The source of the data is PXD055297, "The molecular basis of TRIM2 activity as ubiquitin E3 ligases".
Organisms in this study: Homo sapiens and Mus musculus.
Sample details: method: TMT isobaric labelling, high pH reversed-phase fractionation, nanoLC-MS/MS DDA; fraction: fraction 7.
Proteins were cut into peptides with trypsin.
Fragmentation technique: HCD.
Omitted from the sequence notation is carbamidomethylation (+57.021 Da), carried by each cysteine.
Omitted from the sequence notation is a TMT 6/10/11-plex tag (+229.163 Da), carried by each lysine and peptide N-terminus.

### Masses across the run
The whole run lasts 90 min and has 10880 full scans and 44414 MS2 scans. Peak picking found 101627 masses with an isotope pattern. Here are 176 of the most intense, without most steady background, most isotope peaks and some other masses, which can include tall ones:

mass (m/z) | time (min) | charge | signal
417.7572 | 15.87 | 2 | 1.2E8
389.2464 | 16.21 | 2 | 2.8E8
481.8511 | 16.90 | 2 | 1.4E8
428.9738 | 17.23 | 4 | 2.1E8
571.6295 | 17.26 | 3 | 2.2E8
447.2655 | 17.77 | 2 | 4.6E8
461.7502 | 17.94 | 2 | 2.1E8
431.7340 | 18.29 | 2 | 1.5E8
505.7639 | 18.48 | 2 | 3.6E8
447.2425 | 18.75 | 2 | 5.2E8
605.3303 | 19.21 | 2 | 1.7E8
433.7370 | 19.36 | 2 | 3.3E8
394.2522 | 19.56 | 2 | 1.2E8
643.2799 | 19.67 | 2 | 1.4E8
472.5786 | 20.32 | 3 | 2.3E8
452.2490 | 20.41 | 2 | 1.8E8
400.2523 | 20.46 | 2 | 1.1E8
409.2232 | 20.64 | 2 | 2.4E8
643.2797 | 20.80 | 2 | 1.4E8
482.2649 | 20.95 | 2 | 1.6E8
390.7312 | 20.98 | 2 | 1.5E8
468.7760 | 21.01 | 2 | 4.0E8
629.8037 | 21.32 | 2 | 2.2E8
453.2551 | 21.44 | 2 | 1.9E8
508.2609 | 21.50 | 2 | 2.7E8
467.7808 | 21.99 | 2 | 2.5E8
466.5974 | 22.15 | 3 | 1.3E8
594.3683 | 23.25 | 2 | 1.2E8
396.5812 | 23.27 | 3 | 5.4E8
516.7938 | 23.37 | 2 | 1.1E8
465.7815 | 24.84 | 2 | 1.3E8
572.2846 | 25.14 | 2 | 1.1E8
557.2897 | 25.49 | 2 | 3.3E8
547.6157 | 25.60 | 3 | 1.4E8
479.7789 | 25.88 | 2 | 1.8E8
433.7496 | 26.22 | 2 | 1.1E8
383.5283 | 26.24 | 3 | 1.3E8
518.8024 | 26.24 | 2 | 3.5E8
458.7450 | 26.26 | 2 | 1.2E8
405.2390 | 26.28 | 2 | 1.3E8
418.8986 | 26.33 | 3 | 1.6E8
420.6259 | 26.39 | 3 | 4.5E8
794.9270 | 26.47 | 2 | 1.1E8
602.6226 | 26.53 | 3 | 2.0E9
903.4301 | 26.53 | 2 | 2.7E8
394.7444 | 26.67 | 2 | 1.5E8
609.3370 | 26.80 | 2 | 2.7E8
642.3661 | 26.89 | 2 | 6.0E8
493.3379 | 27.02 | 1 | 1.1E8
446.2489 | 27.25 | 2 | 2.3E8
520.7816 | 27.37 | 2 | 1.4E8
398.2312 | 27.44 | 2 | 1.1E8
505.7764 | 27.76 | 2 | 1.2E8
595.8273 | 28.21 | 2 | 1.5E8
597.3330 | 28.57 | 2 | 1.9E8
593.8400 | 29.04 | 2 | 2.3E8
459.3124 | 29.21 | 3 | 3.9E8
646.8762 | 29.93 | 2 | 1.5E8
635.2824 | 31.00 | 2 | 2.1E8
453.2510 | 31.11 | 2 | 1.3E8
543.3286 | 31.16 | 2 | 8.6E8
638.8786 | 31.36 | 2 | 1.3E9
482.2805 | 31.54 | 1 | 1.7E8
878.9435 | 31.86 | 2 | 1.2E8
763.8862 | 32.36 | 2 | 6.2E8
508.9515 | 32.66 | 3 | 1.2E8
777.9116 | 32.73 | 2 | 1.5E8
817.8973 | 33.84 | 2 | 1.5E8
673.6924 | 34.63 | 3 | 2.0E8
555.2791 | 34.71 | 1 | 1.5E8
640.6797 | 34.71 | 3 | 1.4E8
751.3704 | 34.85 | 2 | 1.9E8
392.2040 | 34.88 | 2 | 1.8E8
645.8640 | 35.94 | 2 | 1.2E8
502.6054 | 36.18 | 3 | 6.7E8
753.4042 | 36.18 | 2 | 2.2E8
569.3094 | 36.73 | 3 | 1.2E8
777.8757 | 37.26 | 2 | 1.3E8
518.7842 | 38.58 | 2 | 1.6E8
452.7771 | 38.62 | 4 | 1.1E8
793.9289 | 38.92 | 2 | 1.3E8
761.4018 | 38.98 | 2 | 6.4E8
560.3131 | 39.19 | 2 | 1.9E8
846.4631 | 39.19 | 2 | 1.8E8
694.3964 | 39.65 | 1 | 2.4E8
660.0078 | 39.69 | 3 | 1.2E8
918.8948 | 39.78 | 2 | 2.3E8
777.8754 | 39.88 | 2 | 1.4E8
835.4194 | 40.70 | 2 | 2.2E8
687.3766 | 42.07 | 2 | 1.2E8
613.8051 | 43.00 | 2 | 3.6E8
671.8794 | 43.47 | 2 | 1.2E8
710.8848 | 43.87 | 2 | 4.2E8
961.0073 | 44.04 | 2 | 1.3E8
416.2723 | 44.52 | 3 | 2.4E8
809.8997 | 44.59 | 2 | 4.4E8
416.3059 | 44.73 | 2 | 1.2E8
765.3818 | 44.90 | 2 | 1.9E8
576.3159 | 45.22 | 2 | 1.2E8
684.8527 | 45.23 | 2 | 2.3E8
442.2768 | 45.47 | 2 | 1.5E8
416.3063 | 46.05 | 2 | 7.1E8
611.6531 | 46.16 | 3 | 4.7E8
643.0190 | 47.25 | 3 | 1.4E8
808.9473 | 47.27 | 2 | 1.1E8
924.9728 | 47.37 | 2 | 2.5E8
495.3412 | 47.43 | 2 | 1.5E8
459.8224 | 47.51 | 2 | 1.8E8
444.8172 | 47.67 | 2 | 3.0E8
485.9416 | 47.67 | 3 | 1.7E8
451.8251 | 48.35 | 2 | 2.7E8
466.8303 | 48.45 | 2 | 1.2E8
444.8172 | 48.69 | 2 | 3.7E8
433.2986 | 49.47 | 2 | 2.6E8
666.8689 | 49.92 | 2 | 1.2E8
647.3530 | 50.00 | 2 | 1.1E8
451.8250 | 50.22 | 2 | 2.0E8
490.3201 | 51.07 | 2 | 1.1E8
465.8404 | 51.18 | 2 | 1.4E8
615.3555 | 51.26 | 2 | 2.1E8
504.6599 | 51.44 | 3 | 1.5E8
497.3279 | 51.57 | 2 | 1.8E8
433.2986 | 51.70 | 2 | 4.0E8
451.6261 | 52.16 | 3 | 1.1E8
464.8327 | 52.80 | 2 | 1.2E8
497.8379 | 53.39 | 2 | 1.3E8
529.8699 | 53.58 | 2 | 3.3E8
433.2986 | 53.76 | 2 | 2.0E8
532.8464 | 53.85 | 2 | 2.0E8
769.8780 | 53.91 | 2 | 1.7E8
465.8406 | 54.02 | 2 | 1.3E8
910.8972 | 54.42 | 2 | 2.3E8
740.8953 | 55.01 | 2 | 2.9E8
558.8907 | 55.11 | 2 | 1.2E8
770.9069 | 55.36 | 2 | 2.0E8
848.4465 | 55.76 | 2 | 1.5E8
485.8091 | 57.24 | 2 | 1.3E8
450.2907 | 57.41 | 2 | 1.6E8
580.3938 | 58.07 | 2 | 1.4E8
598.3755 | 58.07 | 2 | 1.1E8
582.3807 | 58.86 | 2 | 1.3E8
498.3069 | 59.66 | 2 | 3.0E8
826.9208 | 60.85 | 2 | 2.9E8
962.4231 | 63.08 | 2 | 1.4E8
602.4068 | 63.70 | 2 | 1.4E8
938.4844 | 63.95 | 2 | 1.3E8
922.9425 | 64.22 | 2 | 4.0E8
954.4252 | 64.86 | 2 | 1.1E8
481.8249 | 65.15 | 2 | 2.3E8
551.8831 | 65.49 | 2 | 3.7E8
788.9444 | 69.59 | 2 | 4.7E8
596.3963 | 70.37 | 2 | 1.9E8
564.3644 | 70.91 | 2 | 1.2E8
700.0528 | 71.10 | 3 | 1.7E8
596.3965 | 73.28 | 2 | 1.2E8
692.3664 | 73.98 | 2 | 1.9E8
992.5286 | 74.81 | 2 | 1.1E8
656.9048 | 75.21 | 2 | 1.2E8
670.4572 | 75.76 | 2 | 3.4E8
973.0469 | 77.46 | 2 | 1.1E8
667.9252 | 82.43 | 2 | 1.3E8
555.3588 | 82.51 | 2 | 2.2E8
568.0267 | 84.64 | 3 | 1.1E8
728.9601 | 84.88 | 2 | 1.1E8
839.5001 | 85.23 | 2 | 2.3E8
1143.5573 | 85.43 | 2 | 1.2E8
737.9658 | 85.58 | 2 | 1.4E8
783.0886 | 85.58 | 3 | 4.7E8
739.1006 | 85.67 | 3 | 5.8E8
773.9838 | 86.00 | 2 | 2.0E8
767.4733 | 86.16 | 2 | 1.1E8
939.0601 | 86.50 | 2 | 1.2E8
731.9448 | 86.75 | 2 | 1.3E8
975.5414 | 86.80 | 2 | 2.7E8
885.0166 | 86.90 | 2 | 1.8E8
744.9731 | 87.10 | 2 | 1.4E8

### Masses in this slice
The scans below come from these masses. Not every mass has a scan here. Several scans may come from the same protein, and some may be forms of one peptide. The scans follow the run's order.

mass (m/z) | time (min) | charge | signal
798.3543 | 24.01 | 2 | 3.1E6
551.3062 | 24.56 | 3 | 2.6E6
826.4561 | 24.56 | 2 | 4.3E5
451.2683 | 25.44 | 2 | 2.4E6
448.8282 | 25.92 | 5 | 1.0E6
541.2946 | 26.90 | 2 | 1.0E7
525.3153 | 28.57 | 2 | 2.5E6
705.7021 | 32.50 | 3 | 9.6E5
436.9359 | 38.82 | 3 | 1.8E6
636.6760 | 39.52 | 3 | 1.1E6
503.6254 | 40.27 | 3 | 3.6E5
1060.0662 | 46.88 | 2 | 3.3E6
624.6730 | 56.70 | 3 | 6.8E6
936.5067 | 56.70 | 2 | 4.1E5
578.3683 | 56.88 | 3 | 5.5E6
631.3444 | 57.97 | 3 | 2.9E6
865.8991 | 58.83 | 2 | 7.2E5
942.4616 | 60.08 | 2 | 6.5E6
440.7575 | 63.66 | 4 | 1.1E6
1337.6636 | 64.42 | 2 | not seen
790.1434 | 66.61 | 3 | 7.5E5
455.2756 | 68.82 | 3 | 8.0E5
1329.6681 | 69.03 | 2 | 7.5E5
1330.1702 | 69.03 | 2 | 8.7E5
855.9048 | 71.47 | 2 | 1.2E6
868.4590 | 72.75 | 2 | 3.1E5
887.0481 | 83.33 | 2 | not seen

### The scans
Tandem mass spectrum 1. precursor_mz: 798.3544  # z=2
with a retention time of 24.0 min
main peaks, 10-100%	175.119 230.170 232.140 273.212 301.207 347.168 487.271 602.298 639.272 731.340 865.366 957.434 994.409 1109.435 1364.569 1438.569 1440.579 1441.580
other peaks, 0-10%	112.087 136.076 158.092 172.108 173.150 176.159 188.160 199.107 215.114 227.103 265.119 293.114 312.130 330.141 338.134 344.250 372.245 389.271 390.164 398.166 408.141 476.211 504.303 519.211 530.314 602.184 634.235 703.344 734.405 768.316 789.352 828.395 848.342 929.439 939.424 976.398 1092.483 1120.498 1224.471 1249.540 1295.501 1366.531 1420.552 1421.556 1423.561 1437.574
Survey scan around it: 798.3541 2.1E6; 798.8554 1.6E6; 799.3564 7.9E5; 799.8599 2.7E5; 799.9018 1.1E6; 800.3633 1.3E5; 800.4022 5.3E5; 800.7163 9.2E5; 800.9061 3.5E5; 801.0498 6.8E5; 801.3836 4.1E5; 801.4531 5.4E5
Proposed peptide: AADDEPEYEDGR (99%)
Protein: DNA (cytosine-5)-methyltransferase 3A (Dnmt3a, O88508)
Fragment assignments:
- y1, 175.119
- y2, 232.140
- y3, 347.168
- y4, 476.211
- y5, 639.272
- y6, 768.316
- y7, 865.366
- y8, 994.409
- y9, 1109.435
- y10, 1224.471
- y11, 1295.501
- b1, 301.207
- b2, 372.245
- b3, 487.271
- b4, 602.298
- b5, 731.340
- b6, 828.395
- b7, 957.434
- b8, 1120.498
- b9, 1249.540
- b10, 1364.569
- y1-NH3, 158.092
- y2-NH3, 215.114
- y3-NH3, 330.141
- y7-NH3, 848.342
- y8-H2O, 976.398
- b7-H2O, 939.424
- a1, 273.212
- a2, 344.250
- a5, 703.344
- a7, 929.439
- prec-H2O++, 789.352
- int(EP-CO), 199.107
- int(EP), 227.103
- int(EY-CO), 265.119
- int(EY), 293.114
- int(PEY), 390.164
- int(YED), 408.141
- int(EPEY), 519.211
- int(PEYED), 634.235
- imm R-NH3, 112.087
- imm Y, 136.076
- cleaved tag, 230.170

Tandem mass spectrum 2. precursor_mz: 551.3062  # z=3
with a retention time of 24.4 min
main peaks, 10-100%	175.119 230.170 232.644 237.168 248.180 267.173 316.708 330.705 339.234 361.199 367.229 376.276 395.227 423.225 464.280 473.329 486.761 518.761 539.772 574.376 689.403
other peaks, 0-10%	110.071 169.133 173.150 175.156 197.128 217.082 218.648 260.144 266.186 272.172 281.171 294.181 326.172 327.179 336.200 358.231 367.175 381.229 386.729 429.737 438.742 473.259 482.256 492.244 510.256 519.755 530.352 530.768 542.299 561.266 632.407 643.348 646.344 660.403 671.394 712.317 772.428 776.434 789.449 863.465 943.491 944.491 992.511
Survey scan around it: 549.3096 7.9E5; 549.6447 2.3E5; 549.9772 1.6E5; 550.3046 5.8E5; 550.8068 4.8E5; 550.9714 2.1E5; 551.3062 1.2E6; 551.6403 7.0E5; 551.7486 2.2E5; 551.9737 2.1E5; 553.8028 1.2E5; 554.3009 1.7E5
Proposed peptide: HPPVESSDTPK (99%)
Protein: DNA (cytosine-5)-methyltransferase 3A (Dnmt3a, O88508)
Fragment assignments:
- y1, 376.276
- y2, 473.329
- y2++, 237.168
- y3, 574.376
- y4, 689.403
- y5, 776.434
- y6, 863.465
- y7, 992.511
- y10++, 643.348
- b1, 367.229
- b2, 464.280
- b2++, 232.644
- b3++, 281.171
- b4, 660.403
- b4++, 330.705
- b5, 789.449
- b5++, 395.227
- b6++, 438.742
- b7++, 482.256
- b8++, 539.772
- y4-H2O, 671.394
- y4-H2O++, 336.200
- b6-H2O++, 429.737
- b8-H2O++, 530.768
- a1, 339.234
- a4, 632.407
- int(PV-CO), 169.133
- int(PV), 197.128
- int(ES), 217.082
- int(PPV), 294.181
- int(PVE), 326.172
- int(PPVE), 423.225
- int(PPVES), 510.256
- imm H, 110.071
- cleaved tag, 230.170

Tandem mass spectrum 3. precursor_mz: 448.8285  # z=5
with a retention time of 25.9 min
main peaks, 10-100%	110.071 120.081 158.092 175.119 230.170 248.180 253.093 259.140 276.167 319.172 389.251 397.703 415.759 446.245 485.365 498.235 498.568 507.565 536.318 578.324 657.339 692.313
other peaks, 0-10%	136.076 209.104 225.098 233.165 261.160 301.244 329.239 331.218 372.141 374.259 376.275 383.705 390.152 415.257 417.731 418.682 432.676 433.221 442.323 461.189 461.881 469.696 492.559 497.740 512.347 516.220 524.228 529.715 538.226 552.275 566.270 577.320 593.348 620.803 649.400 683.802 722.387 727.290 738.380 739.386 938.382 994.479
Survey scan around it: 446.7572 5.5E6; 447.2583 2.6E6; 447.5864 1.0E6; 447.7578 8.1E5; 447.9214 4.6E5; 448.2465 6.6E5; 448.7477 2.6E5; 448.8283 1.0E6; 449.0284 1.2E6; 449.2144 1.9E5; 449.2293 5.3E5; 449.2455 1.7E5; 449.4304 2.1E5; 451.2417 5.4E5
Proposed peptide: TDPNHAEHHDHAIFLTR (99%)
Protein: Adamts3 protein (Adamts3, B2RY45)
Fragment assignments:
- y1, 175.119
- y2, 276.167
- y3, 389.251
- y4, 536.318
- y5, 649.400
- b1, 331.218
- b2, 446.245
- b4, 657.339
- b5++, 397.703
- b6++, 433.221
- b7, 994.479
- b7++, 497.740
- b8++, 566.270
- b10++, 692.313
- b10+++, 461.881
- b11+++, 507.565
- y1-NH3, 158.092
- y2-NH3, 259.140
- b10-NH3++, 683.802
- int(HA), 209.104
- int(HD-CO), 225.098
- int(IF-CO), 233.165
- int(HD), 253.093
- int(IF), 261.160
- int(HHD), 390.152
- int(HDHA), 461.189
- imm H, 110.071
- imm F, 120.081
- cleaved tag, 230.170

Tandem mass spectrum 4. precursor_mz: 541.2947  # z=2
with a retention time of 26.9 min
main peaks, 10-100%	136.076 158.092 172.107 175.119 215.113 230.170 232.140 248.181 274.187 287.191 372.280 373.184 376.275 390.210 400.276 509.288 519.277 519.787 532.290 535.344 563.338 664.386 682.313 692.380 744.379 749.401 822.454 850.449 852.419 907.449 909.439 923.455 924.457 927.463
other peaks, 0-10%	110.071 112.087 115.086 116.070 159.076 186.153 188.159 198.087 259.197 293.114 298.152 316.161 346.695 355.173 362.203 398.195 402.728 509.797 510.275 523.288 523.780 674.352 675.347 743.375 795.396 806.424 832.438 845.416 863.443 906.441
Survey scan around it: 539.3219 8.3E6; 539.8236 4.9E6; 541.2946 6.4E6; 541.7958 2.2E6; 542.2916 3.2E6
Proposed peptide: GLYEGTGR (99%)
Protein: DNA (cytosine-5)-methyltransferase 3A (Dnmt3a, O88508) (or a close relative)
Fragment assignments:
- y1, 175.119
- y2, 232.140
- y4, 390.210
- y6, 682.313
- y7, 795.396
- b1, 287.191
- b2, 400.276
- b3, 563.338
- b4, 692.380
- b5, 749.401
- b6, 850.449
- y1-NH3, 158.092
- y2-NH3, 215.113
- y3-NH3, 316.161
- y4-NH3, 373.184
- b6-H2O, 832.438
- a1, 259.197
- a2, 372.280
- a3, 535.344
- a4, 664.386
- a6, 822.454
- prec-H2O++, 532.290
- int(GT), 159.076
- int(YE), 293.114
- imm R-NH3, 112.087
- imm Y, 136.076
- cleaved tag, 230.170

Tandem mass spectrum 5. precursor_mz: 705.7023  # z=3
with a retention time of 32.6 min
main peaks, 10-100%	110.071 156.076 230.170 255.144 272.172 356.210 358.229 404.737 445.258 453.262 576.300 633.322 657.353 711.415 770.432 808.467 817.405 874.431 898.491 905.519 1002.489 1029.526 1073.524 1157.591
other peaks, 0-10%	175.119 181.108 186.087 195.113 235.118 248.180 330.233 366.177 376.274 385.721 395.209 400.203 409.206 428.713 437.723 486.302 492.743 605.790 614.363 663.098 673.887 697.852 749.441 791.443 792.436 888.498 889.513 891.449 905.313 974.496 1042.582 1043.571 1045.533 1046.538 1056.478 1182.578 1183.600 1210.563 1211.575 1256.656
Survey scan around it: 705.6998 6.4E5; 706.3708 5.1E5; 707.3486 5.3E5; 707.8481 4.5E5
Proposed peptide: QSMGPSGQAHPPPQTLPR (99%)
Protein: RNA-binding protein 12 (Rbm12, Q8R4X3)
Fragment assignments:
- y1, 175.119
- y2, 272.172
- y4, 486.302
- y5, 614.363
- y6, 711.415
- y6++, 356.210
- y7, 808.467
- y7++, 404.737
- y8, 905.519
- y8++, 453.262
- y9, 1042.582
- b1, 358.229
- b2, 445.258
- b3, 576.300
- b4, 633.322
- b6, 817.405
- b7, 874.431
- b8, 1002.489
- b9, 1073.524
- b10++, 605.790
- y2-NH3, 255.144
- y7-NH3, 791.443
- y8-NH3, 888.498
- a1, 330.233
- a8, 974.496
- a9, 1045.533
- int(GQ), 186.087
- int(PP), 195.113
- int(HP), 235.118
- imm H, 110.071
- cleaved tag, 230.170
- a9 iso1, 1046.538

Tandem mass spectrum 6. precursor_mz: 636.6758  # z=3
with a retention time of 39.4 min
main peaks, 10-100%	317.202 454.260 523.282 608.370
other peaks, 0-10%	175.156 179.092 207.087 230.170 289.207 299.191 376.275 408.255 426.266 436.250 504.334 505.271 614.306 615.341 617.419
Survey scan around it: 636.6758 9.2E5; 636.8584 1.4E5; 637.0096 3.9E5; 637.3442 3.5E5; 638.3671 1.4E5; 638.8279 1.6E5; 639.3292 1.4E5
Proposed peptide: RIEEM[Oxidation]EEELQK (90%)
Protein: Transport and Golgi organization protein 1 homolog (Mia3, Q8BI84)
Fragment assignments:
- y1, 376.275
- y2, 504.334
- y3, 617.419
- prec-CH4SO+++, 615.341
- cleaved tag, 230.170

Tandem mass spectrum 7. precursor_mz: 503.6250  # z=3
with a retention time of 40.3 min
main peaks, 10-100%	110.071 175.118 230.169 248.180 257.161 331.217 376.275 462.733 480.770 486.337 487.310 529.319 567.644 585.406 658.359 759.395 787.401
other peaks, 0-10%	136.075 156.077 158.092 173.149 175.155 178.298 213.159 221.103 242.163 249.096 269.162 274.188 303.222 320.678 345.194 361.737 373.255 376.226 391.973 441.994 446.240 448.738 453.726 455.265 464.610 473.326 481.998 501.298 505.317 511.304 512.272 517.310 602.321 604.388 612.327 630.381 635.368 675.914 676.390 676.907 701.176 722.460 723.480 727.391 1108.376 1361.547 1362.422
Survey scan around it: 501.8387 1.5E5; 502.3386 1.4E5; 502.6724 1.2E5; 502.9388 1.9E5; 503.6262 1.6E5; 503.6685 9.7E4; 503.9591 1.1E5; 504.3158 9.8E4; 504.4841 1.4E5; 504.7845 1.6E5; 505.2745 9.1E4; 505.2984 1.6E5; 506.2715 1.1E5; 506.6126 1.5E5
Proposed peptide: TPTEEHVLVVR (99%)
Protein: Sphingomyelin phosphodiesterase 4 (Smpd4, Q6ZPR5)
Fragment assignments:
- y1, 175.118
- y2, 274.188
- y3, 373.255
- y4, 486.337
- y5, 585.406
- y6, 722.460
- y6++, 361.737
- b1, 331.217
- b3, 529.319
- b4, 658.359
- b5, 787.401
- b6++, 462.733
- b7++, 512.272
- y1-NH3, 158.092
- y2-NH3, 257.161
- b3-H2O, 511.304
- b6-H2O++, 453.726
- a1, 303.222
- int(VL), 213.159
- imm H, 110.071
- cleaved tag, 230.169

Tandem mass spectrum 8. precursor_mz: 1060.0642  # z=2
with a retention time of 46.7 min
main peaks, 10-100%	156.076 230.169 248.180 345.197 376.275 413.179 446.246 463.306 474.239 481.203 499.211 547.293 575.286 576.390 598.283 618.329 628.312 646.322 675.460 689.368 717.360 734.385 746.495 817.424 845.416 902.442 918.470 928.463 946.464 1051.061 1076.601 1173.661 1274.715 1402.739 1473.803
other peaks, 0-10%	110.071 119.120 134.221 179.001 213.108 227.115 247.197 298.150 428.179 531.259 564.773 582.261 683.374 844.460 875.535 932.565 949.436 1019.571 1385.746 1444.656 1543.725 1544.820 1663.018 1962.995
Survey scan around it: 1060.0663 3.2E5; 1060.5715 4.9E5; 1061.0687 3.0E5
Proposed peptide: DETAAQTPGSGEAVLSK (99%)
Protein: Transport and Golgi organization protein 1 homolog (Mia3, Q8BI84)
Fragment assignments:
- y1, 376.275
- y2, 463.306
- y3, 576.390
- y4, 675.460
- y5, 746.495
- y6, 875.535
- y7, 932.565
- y9, 1076.601
- y10, 1173.661
- y11, 1274.715
- y13, 1473.803
- b1, 345.197
- b2, 474.239
- b3, 575.286
- b4, 646.322
- b5, 717.360
- b6, 845.416
- b7, 946.464
- b13, 1444.656
- b14, 1543.725
- y12-NH3, 1385.746
- b4-H2O, 628.312
- b7-H2O, 928.463
- a2, 446.246
- a3, 547.293
- a4, 618.329
- a5, 689.368
- a6, 817.424
- a7, 918.470
- prec-H2O++, 1051.061
- int(PGSGE), 428.179
- int(PGSGEA), 499.211
- cleaved tag, 230.169

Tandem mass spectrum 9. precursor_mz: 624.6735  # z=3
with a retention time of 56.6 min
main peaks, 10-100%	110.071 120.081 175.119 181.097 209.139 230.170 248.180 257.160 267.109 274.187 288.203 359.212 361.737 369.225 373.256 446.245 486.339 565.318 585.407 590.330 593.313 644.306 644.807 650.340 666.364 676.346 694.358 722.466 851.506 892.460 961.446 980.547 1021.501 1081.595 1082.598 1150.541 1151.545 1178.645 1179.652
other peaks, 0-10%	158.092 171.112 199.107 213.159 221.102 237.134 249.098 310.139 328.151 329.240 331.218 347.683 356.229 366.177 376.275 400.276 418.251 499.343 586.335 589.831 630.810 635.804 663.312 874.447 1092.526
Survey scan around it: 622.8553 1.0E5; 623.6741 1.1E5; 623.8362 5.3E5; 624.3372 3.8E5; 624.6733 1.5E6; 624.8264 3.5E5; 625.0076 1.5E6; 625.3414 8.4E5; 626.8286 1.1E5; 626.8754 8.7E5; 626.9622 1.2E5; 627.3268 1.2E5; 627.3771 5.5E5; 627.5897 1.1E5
Compared with scan 7, the neutral mass is about 363.15 Da heavier. The peaks in common include scan 7's y1, y2, y3, y4, y5, y6 and y6++. Shifted by that mass, divided by the ion's charge: scan 7's b1 to 694.358 (b4 here), b3 to 892.460 (b6 here), b4 to 1021.501 (b7 here), b5 to 1150.541 (b8 here), b6++ to 644.306 (b9++ here).
Proposed peptide: ESFTPTEEHVLVVR (99%)
Protein: Sphingomyelin phosphodiesterase 4 (Smpd4, Q6ZPR5)
Fragment assignments:
- y1, 175.119
- y2, 274.187
- y3, 373.256
- y4, 486.339
- y5, 585.407
- y6, 722.466
- y6++, 361.737
- y7, 851.506
- y8, 980.547
- y9, 1081.595
- y10, 1178.645
- y10++, 589.831
- b1, 359.212
- b2, 446.245
- b3, 593.313
- b4, 694.358
- b6, 892.460
- b7, 1021.501
- b8, 1150.541
- b9++, 644.306
- y1-NH3, 158.092
- y2-NH3, 257.160
- y3-NH3, 356.229
- b4-H2O, 676.346
- b6-H2O, 874.447
- a1, 331.218
- a2, 418.251
- a3, 565.318
- a4, 666.364
- int(TP-CO), 171.112
- int(TP-H2O), 181.097
- int(TP), 199.107
- int(HV-CO), 209.139
- int(VL), 213.159
- int(HV), 237.134
- int(EH-H2O), 249.098
- int(EH), 267.109
- int(PTE-H2O), 310.139
- int(PTE), 328.151
- int(EHV), 366.177
- imm H, 110.071
- imm F, 120.081
- cleaved tag, 230.170
- b9++ iso1, 644.807
- y9 iso1, 1082.598
- b8 iso1, 1151.545
- y10 iso1, 1179.652

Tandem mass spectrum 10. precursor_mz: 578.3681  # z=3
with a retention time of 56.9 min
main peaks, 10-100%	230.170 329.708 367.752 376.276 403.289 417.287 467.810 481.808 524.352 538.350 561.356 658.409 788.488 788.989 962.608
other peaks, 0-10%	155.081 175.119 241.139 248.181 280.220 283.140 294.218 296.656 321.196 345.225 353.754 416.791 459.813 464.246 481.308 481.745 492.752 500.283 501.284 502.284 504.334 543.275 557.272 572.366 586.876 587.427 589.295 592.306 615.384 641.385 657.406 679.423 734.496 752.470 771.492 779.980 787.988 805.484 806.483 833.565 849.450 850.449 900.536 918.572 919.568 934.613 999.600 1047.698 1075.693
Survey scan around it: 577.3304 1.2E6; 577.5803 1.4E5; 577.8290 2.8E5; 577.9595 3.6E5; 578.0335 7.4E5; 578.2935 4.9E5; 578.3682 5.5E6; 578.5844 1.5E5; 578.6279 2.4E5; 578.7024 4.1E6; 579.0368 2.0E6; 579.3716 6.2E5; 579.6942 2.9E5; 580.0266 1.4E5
Proposed peptide: KFVEIPGQK (99%)
Protein: Lupus La protein homolog (Ssb, P32067)
Fragment assignments:
- y1, 376.276
- y2, 504.334
- y3, 561.356
- y4, 658.409
- y4++, 329.708
- y5, 771.492
- y6, 900.536
- y7, 999.600
- b1, 587.427
- b1++, 294.218
- b2, 734.496
- b2++, 367.752
- b3, 833.565
- b3++, 417.287
- b4, 962.608
- b4++, 481.808
- b5, 1075.693
- b5++, 538.350
- b6++, 586.876
- b7++, 615.384
- b8++, 679.423
- y4-NH3, 641.385
- y4-NH3++, 321.196
- a4, 934.613
- a5, 1047.698
- prec-H2O+++, 572.366
- int(PG), 155.081
- int(PGQ), 283.140
- cleaved tag, 230.170

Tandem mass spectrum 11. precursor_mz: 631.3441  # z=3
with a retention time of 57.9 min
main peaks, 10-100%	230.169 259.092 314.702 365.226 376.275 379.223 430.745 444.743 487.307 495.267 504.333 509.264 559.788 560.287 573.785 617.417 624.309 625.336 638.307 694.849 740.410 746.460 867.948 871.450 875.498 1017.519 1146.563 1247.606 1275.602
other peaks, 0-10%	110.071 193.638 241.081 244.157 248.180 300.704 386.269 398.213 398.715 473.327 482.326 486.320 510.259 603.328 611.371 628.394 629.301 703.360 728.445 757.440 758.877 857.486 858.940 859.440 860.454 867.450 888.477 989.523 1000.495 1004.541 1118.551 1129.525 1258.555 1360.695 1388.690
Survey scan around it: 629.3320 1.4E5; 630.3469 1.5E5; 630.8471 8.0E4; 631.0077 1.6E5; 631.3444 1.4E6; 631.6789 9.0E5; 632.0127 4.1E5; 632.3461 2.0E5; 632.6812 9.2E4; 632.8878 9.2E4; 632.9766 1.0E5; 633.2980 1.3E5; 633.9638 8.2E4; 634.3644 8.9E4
Compared with scan 6, the neutral mass is about 16.00 Da lighter. The peaks in common include that scan's y1, y2 and y3.
Proposed peptide: RIEEMEEELQK (99%)
Protein: Transport and Golgi organization protein 1 homolog (Mia3, Q8BI84)
Fragment assignments:
- y1, 376.275
- y2, 504.333
- y3, 617.417
- y4, 746.460
- y5, 875.498
- y6, 1004.541
- b1, 386.269
- b1++, 193.638
- b3, 628.394
- b3++, 314.702
- b4, 757.440
- b4++, 379.223
- b5, 888.477
- b5++, 444.743
- b6, 1017.519
- b6++, 509.264
- b7, 1146.563
- b7++, 573.785
- b8, 1275.602
- b8++, 638.307
- b9, 1388.690
- b9++, 694.849
- b10++, 758.877
- y2-H2O, 486.320
- y2-NH3, 487.307
- y2-NH3++, 244.157
- y4-H2O, 728.445
- y5-H2O, 857.486
- y7-NH3, 1118.551
- y8-NH3, 1247.606
- y8-NH3++, 624.309
- b2-NH3, 482.326
- b3-NH3, 611.371
- b4-NH3, 740.410
- b5-NH3, 871.450
- b6-NH3, 1000.495
- b8-H2O++, 629.301
- a6, 989.523
- a9, 1360.695
- prec-H2O+++, 625.336
- int(EE-H2O), 241.081
- int(EE), 259.092
- cleaved tag, 230.169

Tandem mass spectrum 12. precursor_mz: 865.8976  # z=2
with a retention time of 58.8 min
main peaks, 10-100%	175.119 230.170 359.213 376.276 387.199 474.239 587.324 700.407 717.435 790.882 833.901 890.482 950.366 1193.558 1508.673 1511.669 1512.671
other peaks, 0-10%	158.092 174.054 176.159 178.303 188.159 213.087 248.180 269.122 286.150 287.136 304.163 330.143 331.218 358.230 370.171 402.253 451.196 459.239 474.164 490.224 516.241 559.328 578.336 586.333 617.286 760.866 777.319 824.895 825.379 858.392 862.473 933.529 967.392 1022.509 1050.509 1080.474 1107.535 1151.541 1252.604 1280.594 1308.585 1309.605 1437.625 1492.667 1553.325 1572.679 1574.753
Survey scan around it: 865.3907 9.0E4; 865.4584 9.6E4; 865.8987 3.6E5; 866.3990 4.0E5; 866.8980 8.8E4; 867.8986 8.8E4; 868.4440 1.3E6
Proposed peptide: EDILW[Trp->Kynurenin]CTEM[Oxidation]ER (90%)
Protein: DNA (cytosine-5)-methyltransferase 3A (Dnmt3a, O88508)
Fragment assignments:
- y1, 175.119
- y2, 304.163
- y3, 451.196
- b1, 359.213
- b2, 474.239
- b3, 587.324
- b4, 700.407
- b5, 890.482
- b6, 1050.509
- b8, 1280.594
- y1-NH3, 158.092
- y2-H2O, 286.150
- y2-NH3, 287.136
- y3-CH4SO, 387.199
- y4-CH4SO, 516.241
- y5-CH4SO, 617.286
- y6-CH4SO, 777.319
- y7-CH4SO, 967.392
- y8-CH4SO, 1080.474
- y9-CH4SO, 1193.558
- y10-CH4SO, 1308.585
- a1, 331.218
- a3, 559.328
- a8, 1252.604
- prec-CH4SO++, 833.901
- cleaved tag, 230.170

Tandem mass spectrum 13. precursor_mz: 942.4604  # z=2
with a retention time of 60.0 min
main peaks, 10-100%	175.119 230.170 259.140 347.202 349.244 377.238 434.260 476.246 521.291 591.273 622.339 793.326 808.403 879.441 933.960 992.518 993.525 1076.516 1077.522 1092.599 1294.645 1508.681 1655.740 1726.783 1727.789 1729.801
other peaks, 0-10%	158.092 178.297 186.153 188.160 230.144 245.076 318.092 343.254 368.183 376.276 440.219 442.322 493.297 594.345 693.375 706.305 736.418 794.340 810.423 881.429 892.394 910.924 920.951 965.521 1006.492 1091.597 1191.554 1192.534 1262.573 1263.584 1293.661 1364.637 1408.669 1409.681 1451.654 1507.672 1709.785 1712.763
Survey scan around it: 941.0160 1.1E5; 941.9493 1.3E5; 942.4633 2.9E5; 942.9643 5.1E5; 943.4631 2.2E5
Proposed peptide: FGSTADALVSDDEATR (99%)
Protein: Transport and Golgi organization protein 1 homolog (Mia3, Q8BI84)
Fragment assignments:
- y1, 175.119
- y3, 347.202
- y4, 476.246
- y5, 591.273
- y6, 706.305
- y7, 793.326
- y8, 892.394
- y10, 1076.516
- y11, 1191.554
- y12, 1262.573
- y15, 1507.672
- b1, 377.238
- b2, 434.260
- b3, 521.291
- b4, 622.339
- b5, 693.375
- b6, 808.403
- b7, 879.441
- b8, 992.518
- b9, 1091.597
- b11, 1293.661
- b12, 1408.669
- b15, 1709.785
- y1-NH3, 158.092
- y2-NH3, 259.140
- a1, 349.244
- a3, 493.297
- a4, 594.345
- prec-NH3++, 933.960
- int(DE), 245.076
- int(SDD), 318.092
- cleaved tag, 230.170
- b8 iso1, 993.525
- b9 iso1, 1092.599
- b12 iso1, 1409.681

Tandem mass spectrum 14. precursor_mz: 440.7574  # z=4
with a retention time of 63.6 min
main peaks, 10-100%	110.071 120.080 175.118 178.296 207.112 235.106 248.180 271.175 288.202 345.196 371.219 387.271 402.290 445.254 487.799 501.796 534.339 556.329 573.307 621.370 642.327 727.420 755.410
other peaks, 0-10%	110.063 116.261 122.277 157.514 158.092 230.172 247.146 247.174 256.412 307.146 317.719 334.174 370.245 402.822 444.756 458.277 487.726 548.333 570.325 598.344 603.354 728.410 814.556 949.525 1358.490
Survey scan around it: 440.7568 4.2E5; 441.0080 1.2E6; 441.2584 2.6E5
Proposed peptide: no peptide assigned

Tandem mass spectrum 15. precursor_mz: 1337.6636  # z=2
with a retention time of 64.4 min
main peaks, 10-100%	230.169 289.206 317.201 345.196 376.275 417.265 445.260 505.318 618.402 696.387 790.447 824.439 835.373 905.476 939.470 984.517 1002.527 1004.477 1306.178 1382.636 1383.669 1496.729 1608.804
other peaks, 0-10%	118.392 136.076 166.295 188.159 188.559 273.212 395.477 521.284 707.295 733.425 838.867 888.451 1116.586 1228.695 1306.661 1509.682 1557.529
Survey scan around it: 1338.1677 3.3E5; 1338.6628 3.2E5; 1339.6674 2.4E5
Proposed peptide: SQPM[Oxidation]AQDSGPSDLLPN[Deamidated]GDLEK (90%); or SQP[Oxidation]MAQDSGPSDLLPN[Deamidated]GDLEK (5%)
Protein: DNA (cytosine-5)-methyltransferase 3A (Dnmt3a, O88508)
Fragment assignments for the first candidate:
- y1, 376.275
- y2, 505.318
- y3, 618.402
- y4, 733.425
- y5, 790.447
- y6, 905.476
- y7, 1002.527
- y9, 1228.695
- b1, 317.201
- b2, 445.260
- b6, 888.451
- y7-H2O, 984.517
- b5-CH4SO, 696.387
- b6-CH4SO, 824.439
- b7-CH4SO, 939.470
- b12-CH4SO, 1382.636
- b14-CH4SO, 1608.804
- a1, 289.206
- a2, 417.265
- cleaved tag, 230.169

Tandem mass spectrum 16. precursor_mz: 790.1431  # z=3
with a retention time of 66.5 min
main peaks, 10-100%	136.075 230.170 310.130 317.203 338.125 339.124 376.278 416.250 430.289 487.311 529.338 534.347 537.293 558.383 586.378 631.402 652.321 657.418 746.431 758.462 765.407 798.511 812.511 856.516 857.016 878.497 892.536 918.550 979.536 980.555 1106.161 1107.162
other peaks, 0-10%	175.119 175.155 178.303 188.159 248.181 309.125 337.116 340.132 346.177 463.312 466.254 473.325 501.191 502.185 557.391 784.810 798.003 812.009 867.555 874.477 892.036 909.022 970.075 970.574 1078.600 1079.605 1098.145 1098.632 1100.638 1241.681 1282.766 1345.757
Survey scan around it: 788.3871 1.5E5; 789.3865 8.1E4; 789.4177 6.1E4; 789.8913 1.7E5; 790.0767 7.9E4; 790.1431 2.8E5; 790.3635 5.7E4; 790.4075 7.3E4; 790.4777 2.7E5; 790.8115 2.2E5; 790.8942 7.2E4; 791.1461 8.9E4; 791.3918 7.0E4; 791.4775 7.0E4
Proposed peptide: SLGVAPLLGNNKPDASK (99%)
Protein: Transport and Golgi organization protein 1 homolog (Mia3, Q8BI84)
Fragment assignments:
- y1, 376.278
- y2, 463.312
- y3, 534.347
- y5, 746.431
- y12++, 856.516
- y13++, 892.036
- y15++, 970.075
- b1, 317.203
- b2, 430.289
- b3, 487.311
- b4, 586.378
- b5, 657.418
- b7, 867.555
- b12++, 812.009
- a4, 558.383
- cleaved tag, 230.170
- y13++ iso1, 892.536
- y15++ iso1, 970.574

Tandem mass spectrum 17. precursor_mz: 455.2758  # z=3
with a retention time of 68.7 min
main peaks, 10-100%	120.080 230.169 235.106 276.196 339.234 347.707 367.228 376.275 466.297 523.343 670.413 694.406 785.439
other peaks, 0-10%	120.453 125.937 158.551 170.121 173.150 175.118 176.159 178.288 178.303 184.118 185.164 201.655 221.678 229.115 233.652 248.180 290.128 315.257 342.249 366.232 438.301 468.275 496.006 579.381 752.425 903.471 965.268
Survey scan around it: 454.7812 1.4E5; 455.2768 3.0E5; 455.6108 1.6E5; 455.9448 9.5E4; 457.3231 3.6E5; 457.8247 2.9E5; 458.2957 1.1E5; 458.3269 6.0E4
Proposed peptide: HVIDFFK (99%)
Protein: RNA-binding protein 12 (Rbm12, Q8R4X3)
Fragment assignments:
- y1, 376.275
- y2, 523.343
- y3, 670.413
- y4, 785.439
- b1, 367.228
- b1++, 184.118
- b2, 466.297
- b2++, 233.652
- b3, 579.381
- b4, 694.406
- b4++, 347.707
- a1, 339.234
- a2, 438.301
- imm F, 120.080
- cleaved tag, 230.169

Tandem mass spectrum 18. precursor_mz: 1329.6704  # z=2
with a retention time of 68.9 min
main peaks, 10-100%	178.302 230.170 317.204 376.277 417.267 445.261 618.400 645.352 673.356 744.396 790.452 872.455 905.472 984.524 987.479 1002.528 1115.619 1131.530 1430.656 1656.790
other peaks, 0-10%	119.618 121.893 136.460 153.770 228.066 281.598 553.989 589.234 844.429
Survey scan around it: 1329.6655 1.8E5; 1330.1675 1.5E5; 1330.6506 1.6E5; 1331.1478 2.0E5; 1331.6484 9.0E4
Relative to scan 15, the neutral mass is about 15.99 Da lighter. Recurring here: scan 15's b1, b2, y1, y3, y5, y6 and y7. Shifted by that mass: scan 15's b6 to 872.455.
Proposed peptide: SQPMAQDSGPSDLLPN[Deamidated]GDLEK (99%)
Protein: DNA (cytosine-5)-methyltransferase 3A (Dnmt3a, O88508)
Fragment assignments:
- y1, 376.277
- y3, 618.400
- y5, 790.452
- y6, 905.472
- y7, 1002.528
- y8, 1115.619
- b1, 317.204
- b2, 445.261
- b4, 673.356
- b5, 744.396
- b6, 872.455
- b7, 987.479
- b9, 1131.530
- b12, 1430.656
- b14, 1656.790
- y7-H2O, 984.524
- a2, 417.267
- cleaved tag, 230.170

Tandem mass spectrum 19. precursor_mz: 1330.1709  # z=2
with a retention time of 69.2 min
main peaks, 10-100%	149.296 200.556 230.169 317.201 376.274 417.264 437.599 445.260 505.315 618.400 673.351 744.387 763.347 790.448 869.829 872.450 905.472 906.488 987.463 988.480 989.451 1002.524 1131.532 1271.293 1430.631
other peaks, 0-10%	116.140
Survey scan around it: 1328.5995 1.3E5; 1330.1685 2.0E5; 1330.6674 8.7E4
Proposed peptide: SQPMAQDSGPSDLLPN[Deamidated]GDLEK isolated at M+1 (90%)
Protein: DNA (cytosine-5)-methyltransferase 3A (Dnmt3a, O88508)
Fragment assignments:
- y1, 376.274
- y2, 505.315
- y3, 618.400
- y5, 790.448
- y6, 905.472
- y7, 1002.524
- b1, 317.201
- b2, 445.260
- b4, 673.351
- b5, 744.387
- b6, 872.450
- b7, 987.463
- b9, 1131.532
- b12, 1430.631
- a2, 417.264
- cleaved tag, 230.169

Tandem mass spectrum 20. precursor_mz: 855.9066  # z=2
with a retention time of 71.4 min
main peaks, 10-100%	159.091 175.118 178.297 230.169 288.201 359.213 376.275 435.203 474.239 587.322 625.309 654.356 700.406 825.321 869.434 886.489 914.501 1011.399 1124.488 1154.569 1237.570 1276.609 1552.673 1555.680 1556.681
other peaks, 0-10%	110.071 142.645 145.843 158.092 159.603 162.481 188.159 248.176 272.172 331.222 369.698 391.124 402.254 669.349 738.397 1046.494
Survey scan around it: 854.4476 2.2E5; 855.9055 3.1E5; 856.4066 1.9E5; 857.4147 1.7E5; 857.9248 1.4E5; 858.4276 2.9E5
Relative to scan 12, this peptide measures about 19.98 Da lighter. The peaks in common include that scan's b1, b2, b3, b4 and y1.
Proposed peptide: EDILWCTEMER (99%)
Protein: DNA (cytosine-5)-methyltransferase 3A (Dnmt3a, O88508)
Fragment assignments:
- y1, 175.118
- y3, 435.203
- y6, 825.321
- y7, 1011.399
- y8, 1124.488
- y9, 1237.570
- b1, 359.213
- b2, 474.239
- b3, 587.322
- b4, 700.406
- b5, 886.489
- b8, 1276.609
- y1-NH3, 158.092
- a1, 331.222
- imm W, 159.091
- cleaved tag, 230.169

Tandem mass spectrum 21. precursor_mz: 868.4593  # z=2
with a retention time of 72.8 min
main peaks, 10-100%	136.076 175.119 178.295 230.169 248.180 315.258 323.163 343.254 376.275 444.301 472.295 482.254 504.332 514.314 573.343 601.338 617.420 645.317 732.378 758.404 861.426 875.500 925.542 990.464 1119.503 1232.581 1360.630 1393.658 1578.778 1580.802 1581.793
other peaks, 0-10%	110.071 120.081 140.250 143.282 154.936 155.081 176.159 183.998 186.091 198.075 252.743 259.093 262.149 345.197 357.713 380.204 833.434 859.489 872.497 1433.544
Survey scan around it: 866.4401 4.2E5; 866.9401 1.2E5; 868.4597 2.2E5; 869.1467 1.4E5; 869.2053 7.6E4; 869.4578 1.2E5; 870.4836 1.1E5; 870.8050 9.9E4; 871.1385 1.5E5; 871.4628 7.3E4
Compared with scan 11, the neutral mass is about 156.11 Da lighter. The peaks in common include scan 11's y1, y2, y3 and y5. Moved by the same mass: that scan's b3 to 472.295 (b2 here), b4 to 601.338 (b3 here), b5 to 732.378 (b4 here), b6 to 861.426 (b5 here), b7 to 990.464 (b6 here).
Proposed peptide: IEEMEEELQK (99%)
Protein: Transport and Golgi organization protein 1 homolog (Mia3, Q8BI84)
Fragment assignments:
- y1, 376.275
- y2, 504.332
- y3, 617.420
- y5, 875.500
- y9, 1393.658
- b1, 343.254
- b2, 472.295
- b3, 601.338
- b4, 732.378
- b5, 861.426
- b6, 990.464
- b7, 1119.503
- b8, 1232.581
- a1, 315.258
- a2, 444.301
- a3, 573.343
- int(EE), 259.093
- cleaved tag, 230.169

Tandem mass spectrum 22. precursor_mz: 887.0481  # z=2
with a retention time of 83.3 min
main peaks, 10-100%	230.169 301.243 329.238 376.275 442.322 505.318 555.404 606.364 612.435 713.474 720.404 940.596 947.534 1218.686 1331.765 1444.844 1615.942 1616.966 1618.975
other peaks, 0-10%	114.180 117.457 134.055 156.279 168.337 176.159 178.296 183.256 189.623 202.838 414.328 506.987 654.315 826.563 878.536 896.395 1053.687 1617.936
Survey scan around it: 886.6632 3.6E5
Proposed peptide: VILGTLNLNTEK (99%)
Protein: Transport and Golgi organization protein 1 homolog (Mia3, Q8BI84)
Fragment assignments:
- y1, 376.275
- y2, 505.318
- y3, 606.364
- y4, 720.404
- y6, 947.534
- y9, 1218.686
- y10, 1331.765
- y11, 1444.844
- b1, 329.238
- b2, 442.322
- b3, 555.404
- b4, 612.435
- b5, 713.474
- b6, 826.563
- b7, 940.596
- b8, 1053.687
- a1, 301.243
- a2, 414.328
- prec-NH3++, 878.536
- cleaved tag, 230.169

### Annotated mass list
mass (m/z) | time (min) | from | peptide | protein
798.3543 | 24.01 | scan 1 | AADDEPEYEDGR | Dnmt3a
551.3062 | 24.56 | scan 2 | HPPVESSDTPK | Dnmt3a
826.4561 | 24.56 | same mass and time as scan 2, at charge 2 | HPPVESSDTPK | Dnmt3a
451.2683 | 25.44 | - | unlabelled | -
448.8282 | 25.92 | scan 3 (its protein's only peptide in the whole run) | TDPNHAEHHDHAIFLTR | Adamts3 (rests on one peptide)
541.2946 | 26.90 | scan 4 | GLYEGTGR | Dnmt3a (or a close relative)
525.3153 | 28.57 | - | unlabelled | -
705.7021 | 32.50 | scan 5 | QSMGPSGQAHPPPQTLPR | Rbm12
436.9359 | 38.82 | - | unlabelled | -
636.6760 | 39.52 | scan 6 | RIEEM[Oxidation]EEELQK | Mia3
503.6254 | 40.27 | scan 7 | TPTEEHVLVVR | Smpd4
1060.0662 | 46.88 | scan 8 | DETAAQTPGSGEAVLSK | Mia3
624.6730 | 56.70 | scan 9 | ESFTPTEEHVLVVR | Smpd4
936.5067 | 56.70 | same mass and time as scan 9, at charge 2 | ESFTPTEEHVLVVR | Smpd4
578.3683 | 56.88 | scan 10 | KFVEIPGQK | Ssb
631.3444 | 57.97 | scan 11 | RIEEMEEELQK | Mia3
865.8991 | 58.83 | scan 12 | EDILW[Trp->Kynurenin]CTEM[Oxidation]ER | Dnmt3a
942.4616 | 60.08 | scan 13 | FGSTADALVSDDEATR | Mia3
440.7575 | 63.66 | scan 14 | unlabelled | -
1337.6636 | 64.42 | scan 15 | SQPM[Oxidation]AQDSGPSDLLPN[Deamidated]GDLEK (site uncertain) | Dnmt3a
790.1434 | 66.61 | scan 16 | SLGVAPLLGNNKPDASK | Mia3
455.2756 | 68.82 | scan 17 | HVIDFFK | Rbm12
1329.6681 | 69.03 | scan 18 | SQPMAQDSGPSDLLPN[Deamidated]GDLEK | Dnmt3a
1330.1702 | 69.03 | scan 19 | SQPMAQDSGPSDLLPN[Deamidated]GDLEK isolated at M+1 | Dnmt3a
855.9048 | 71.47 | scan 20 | EDILWCTEMER | Dnmt3a
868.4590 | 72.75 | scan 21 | IEEMEEELQK | Mia3
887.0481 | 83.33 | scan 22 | VILGTLNLNTEK | Mia3

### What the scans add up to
- Scans 1, 2, 4, 12, 15, 18, 19 and 20: 5 peptides of DNA (cytosine-5)-methyltransferase 3A (Dnmt3a, O88508). These scans cover residues 54-64, 72-92, 273-284, 718-725 and 852-862 of its 908 residues. 1 of the peptides could also come from a close relative.
- Scans 5 and 17: 2 peptides of RNA-binding protein 12 (Rbm12, Q8R4X3). These scans cover residues 393-410 and 445-451 of its 992 residues.
- Scans 6, 8, 11, 13, 16, 21 and 22: 6 peptides of Transport and Golgi organization protein 1 homolog (Mia3, Q8BI84). These scans cover residues 281-296, 559-575, 742-753, 811-827 and 1599-1609 of its 1930 residues.
- Scans 7 and 9: 2 peptides of Sphingomyelin phosphodiesterase 4 (Smpd4, Q6ZPR5). These scans cover residues 317-330 of its 823 residues.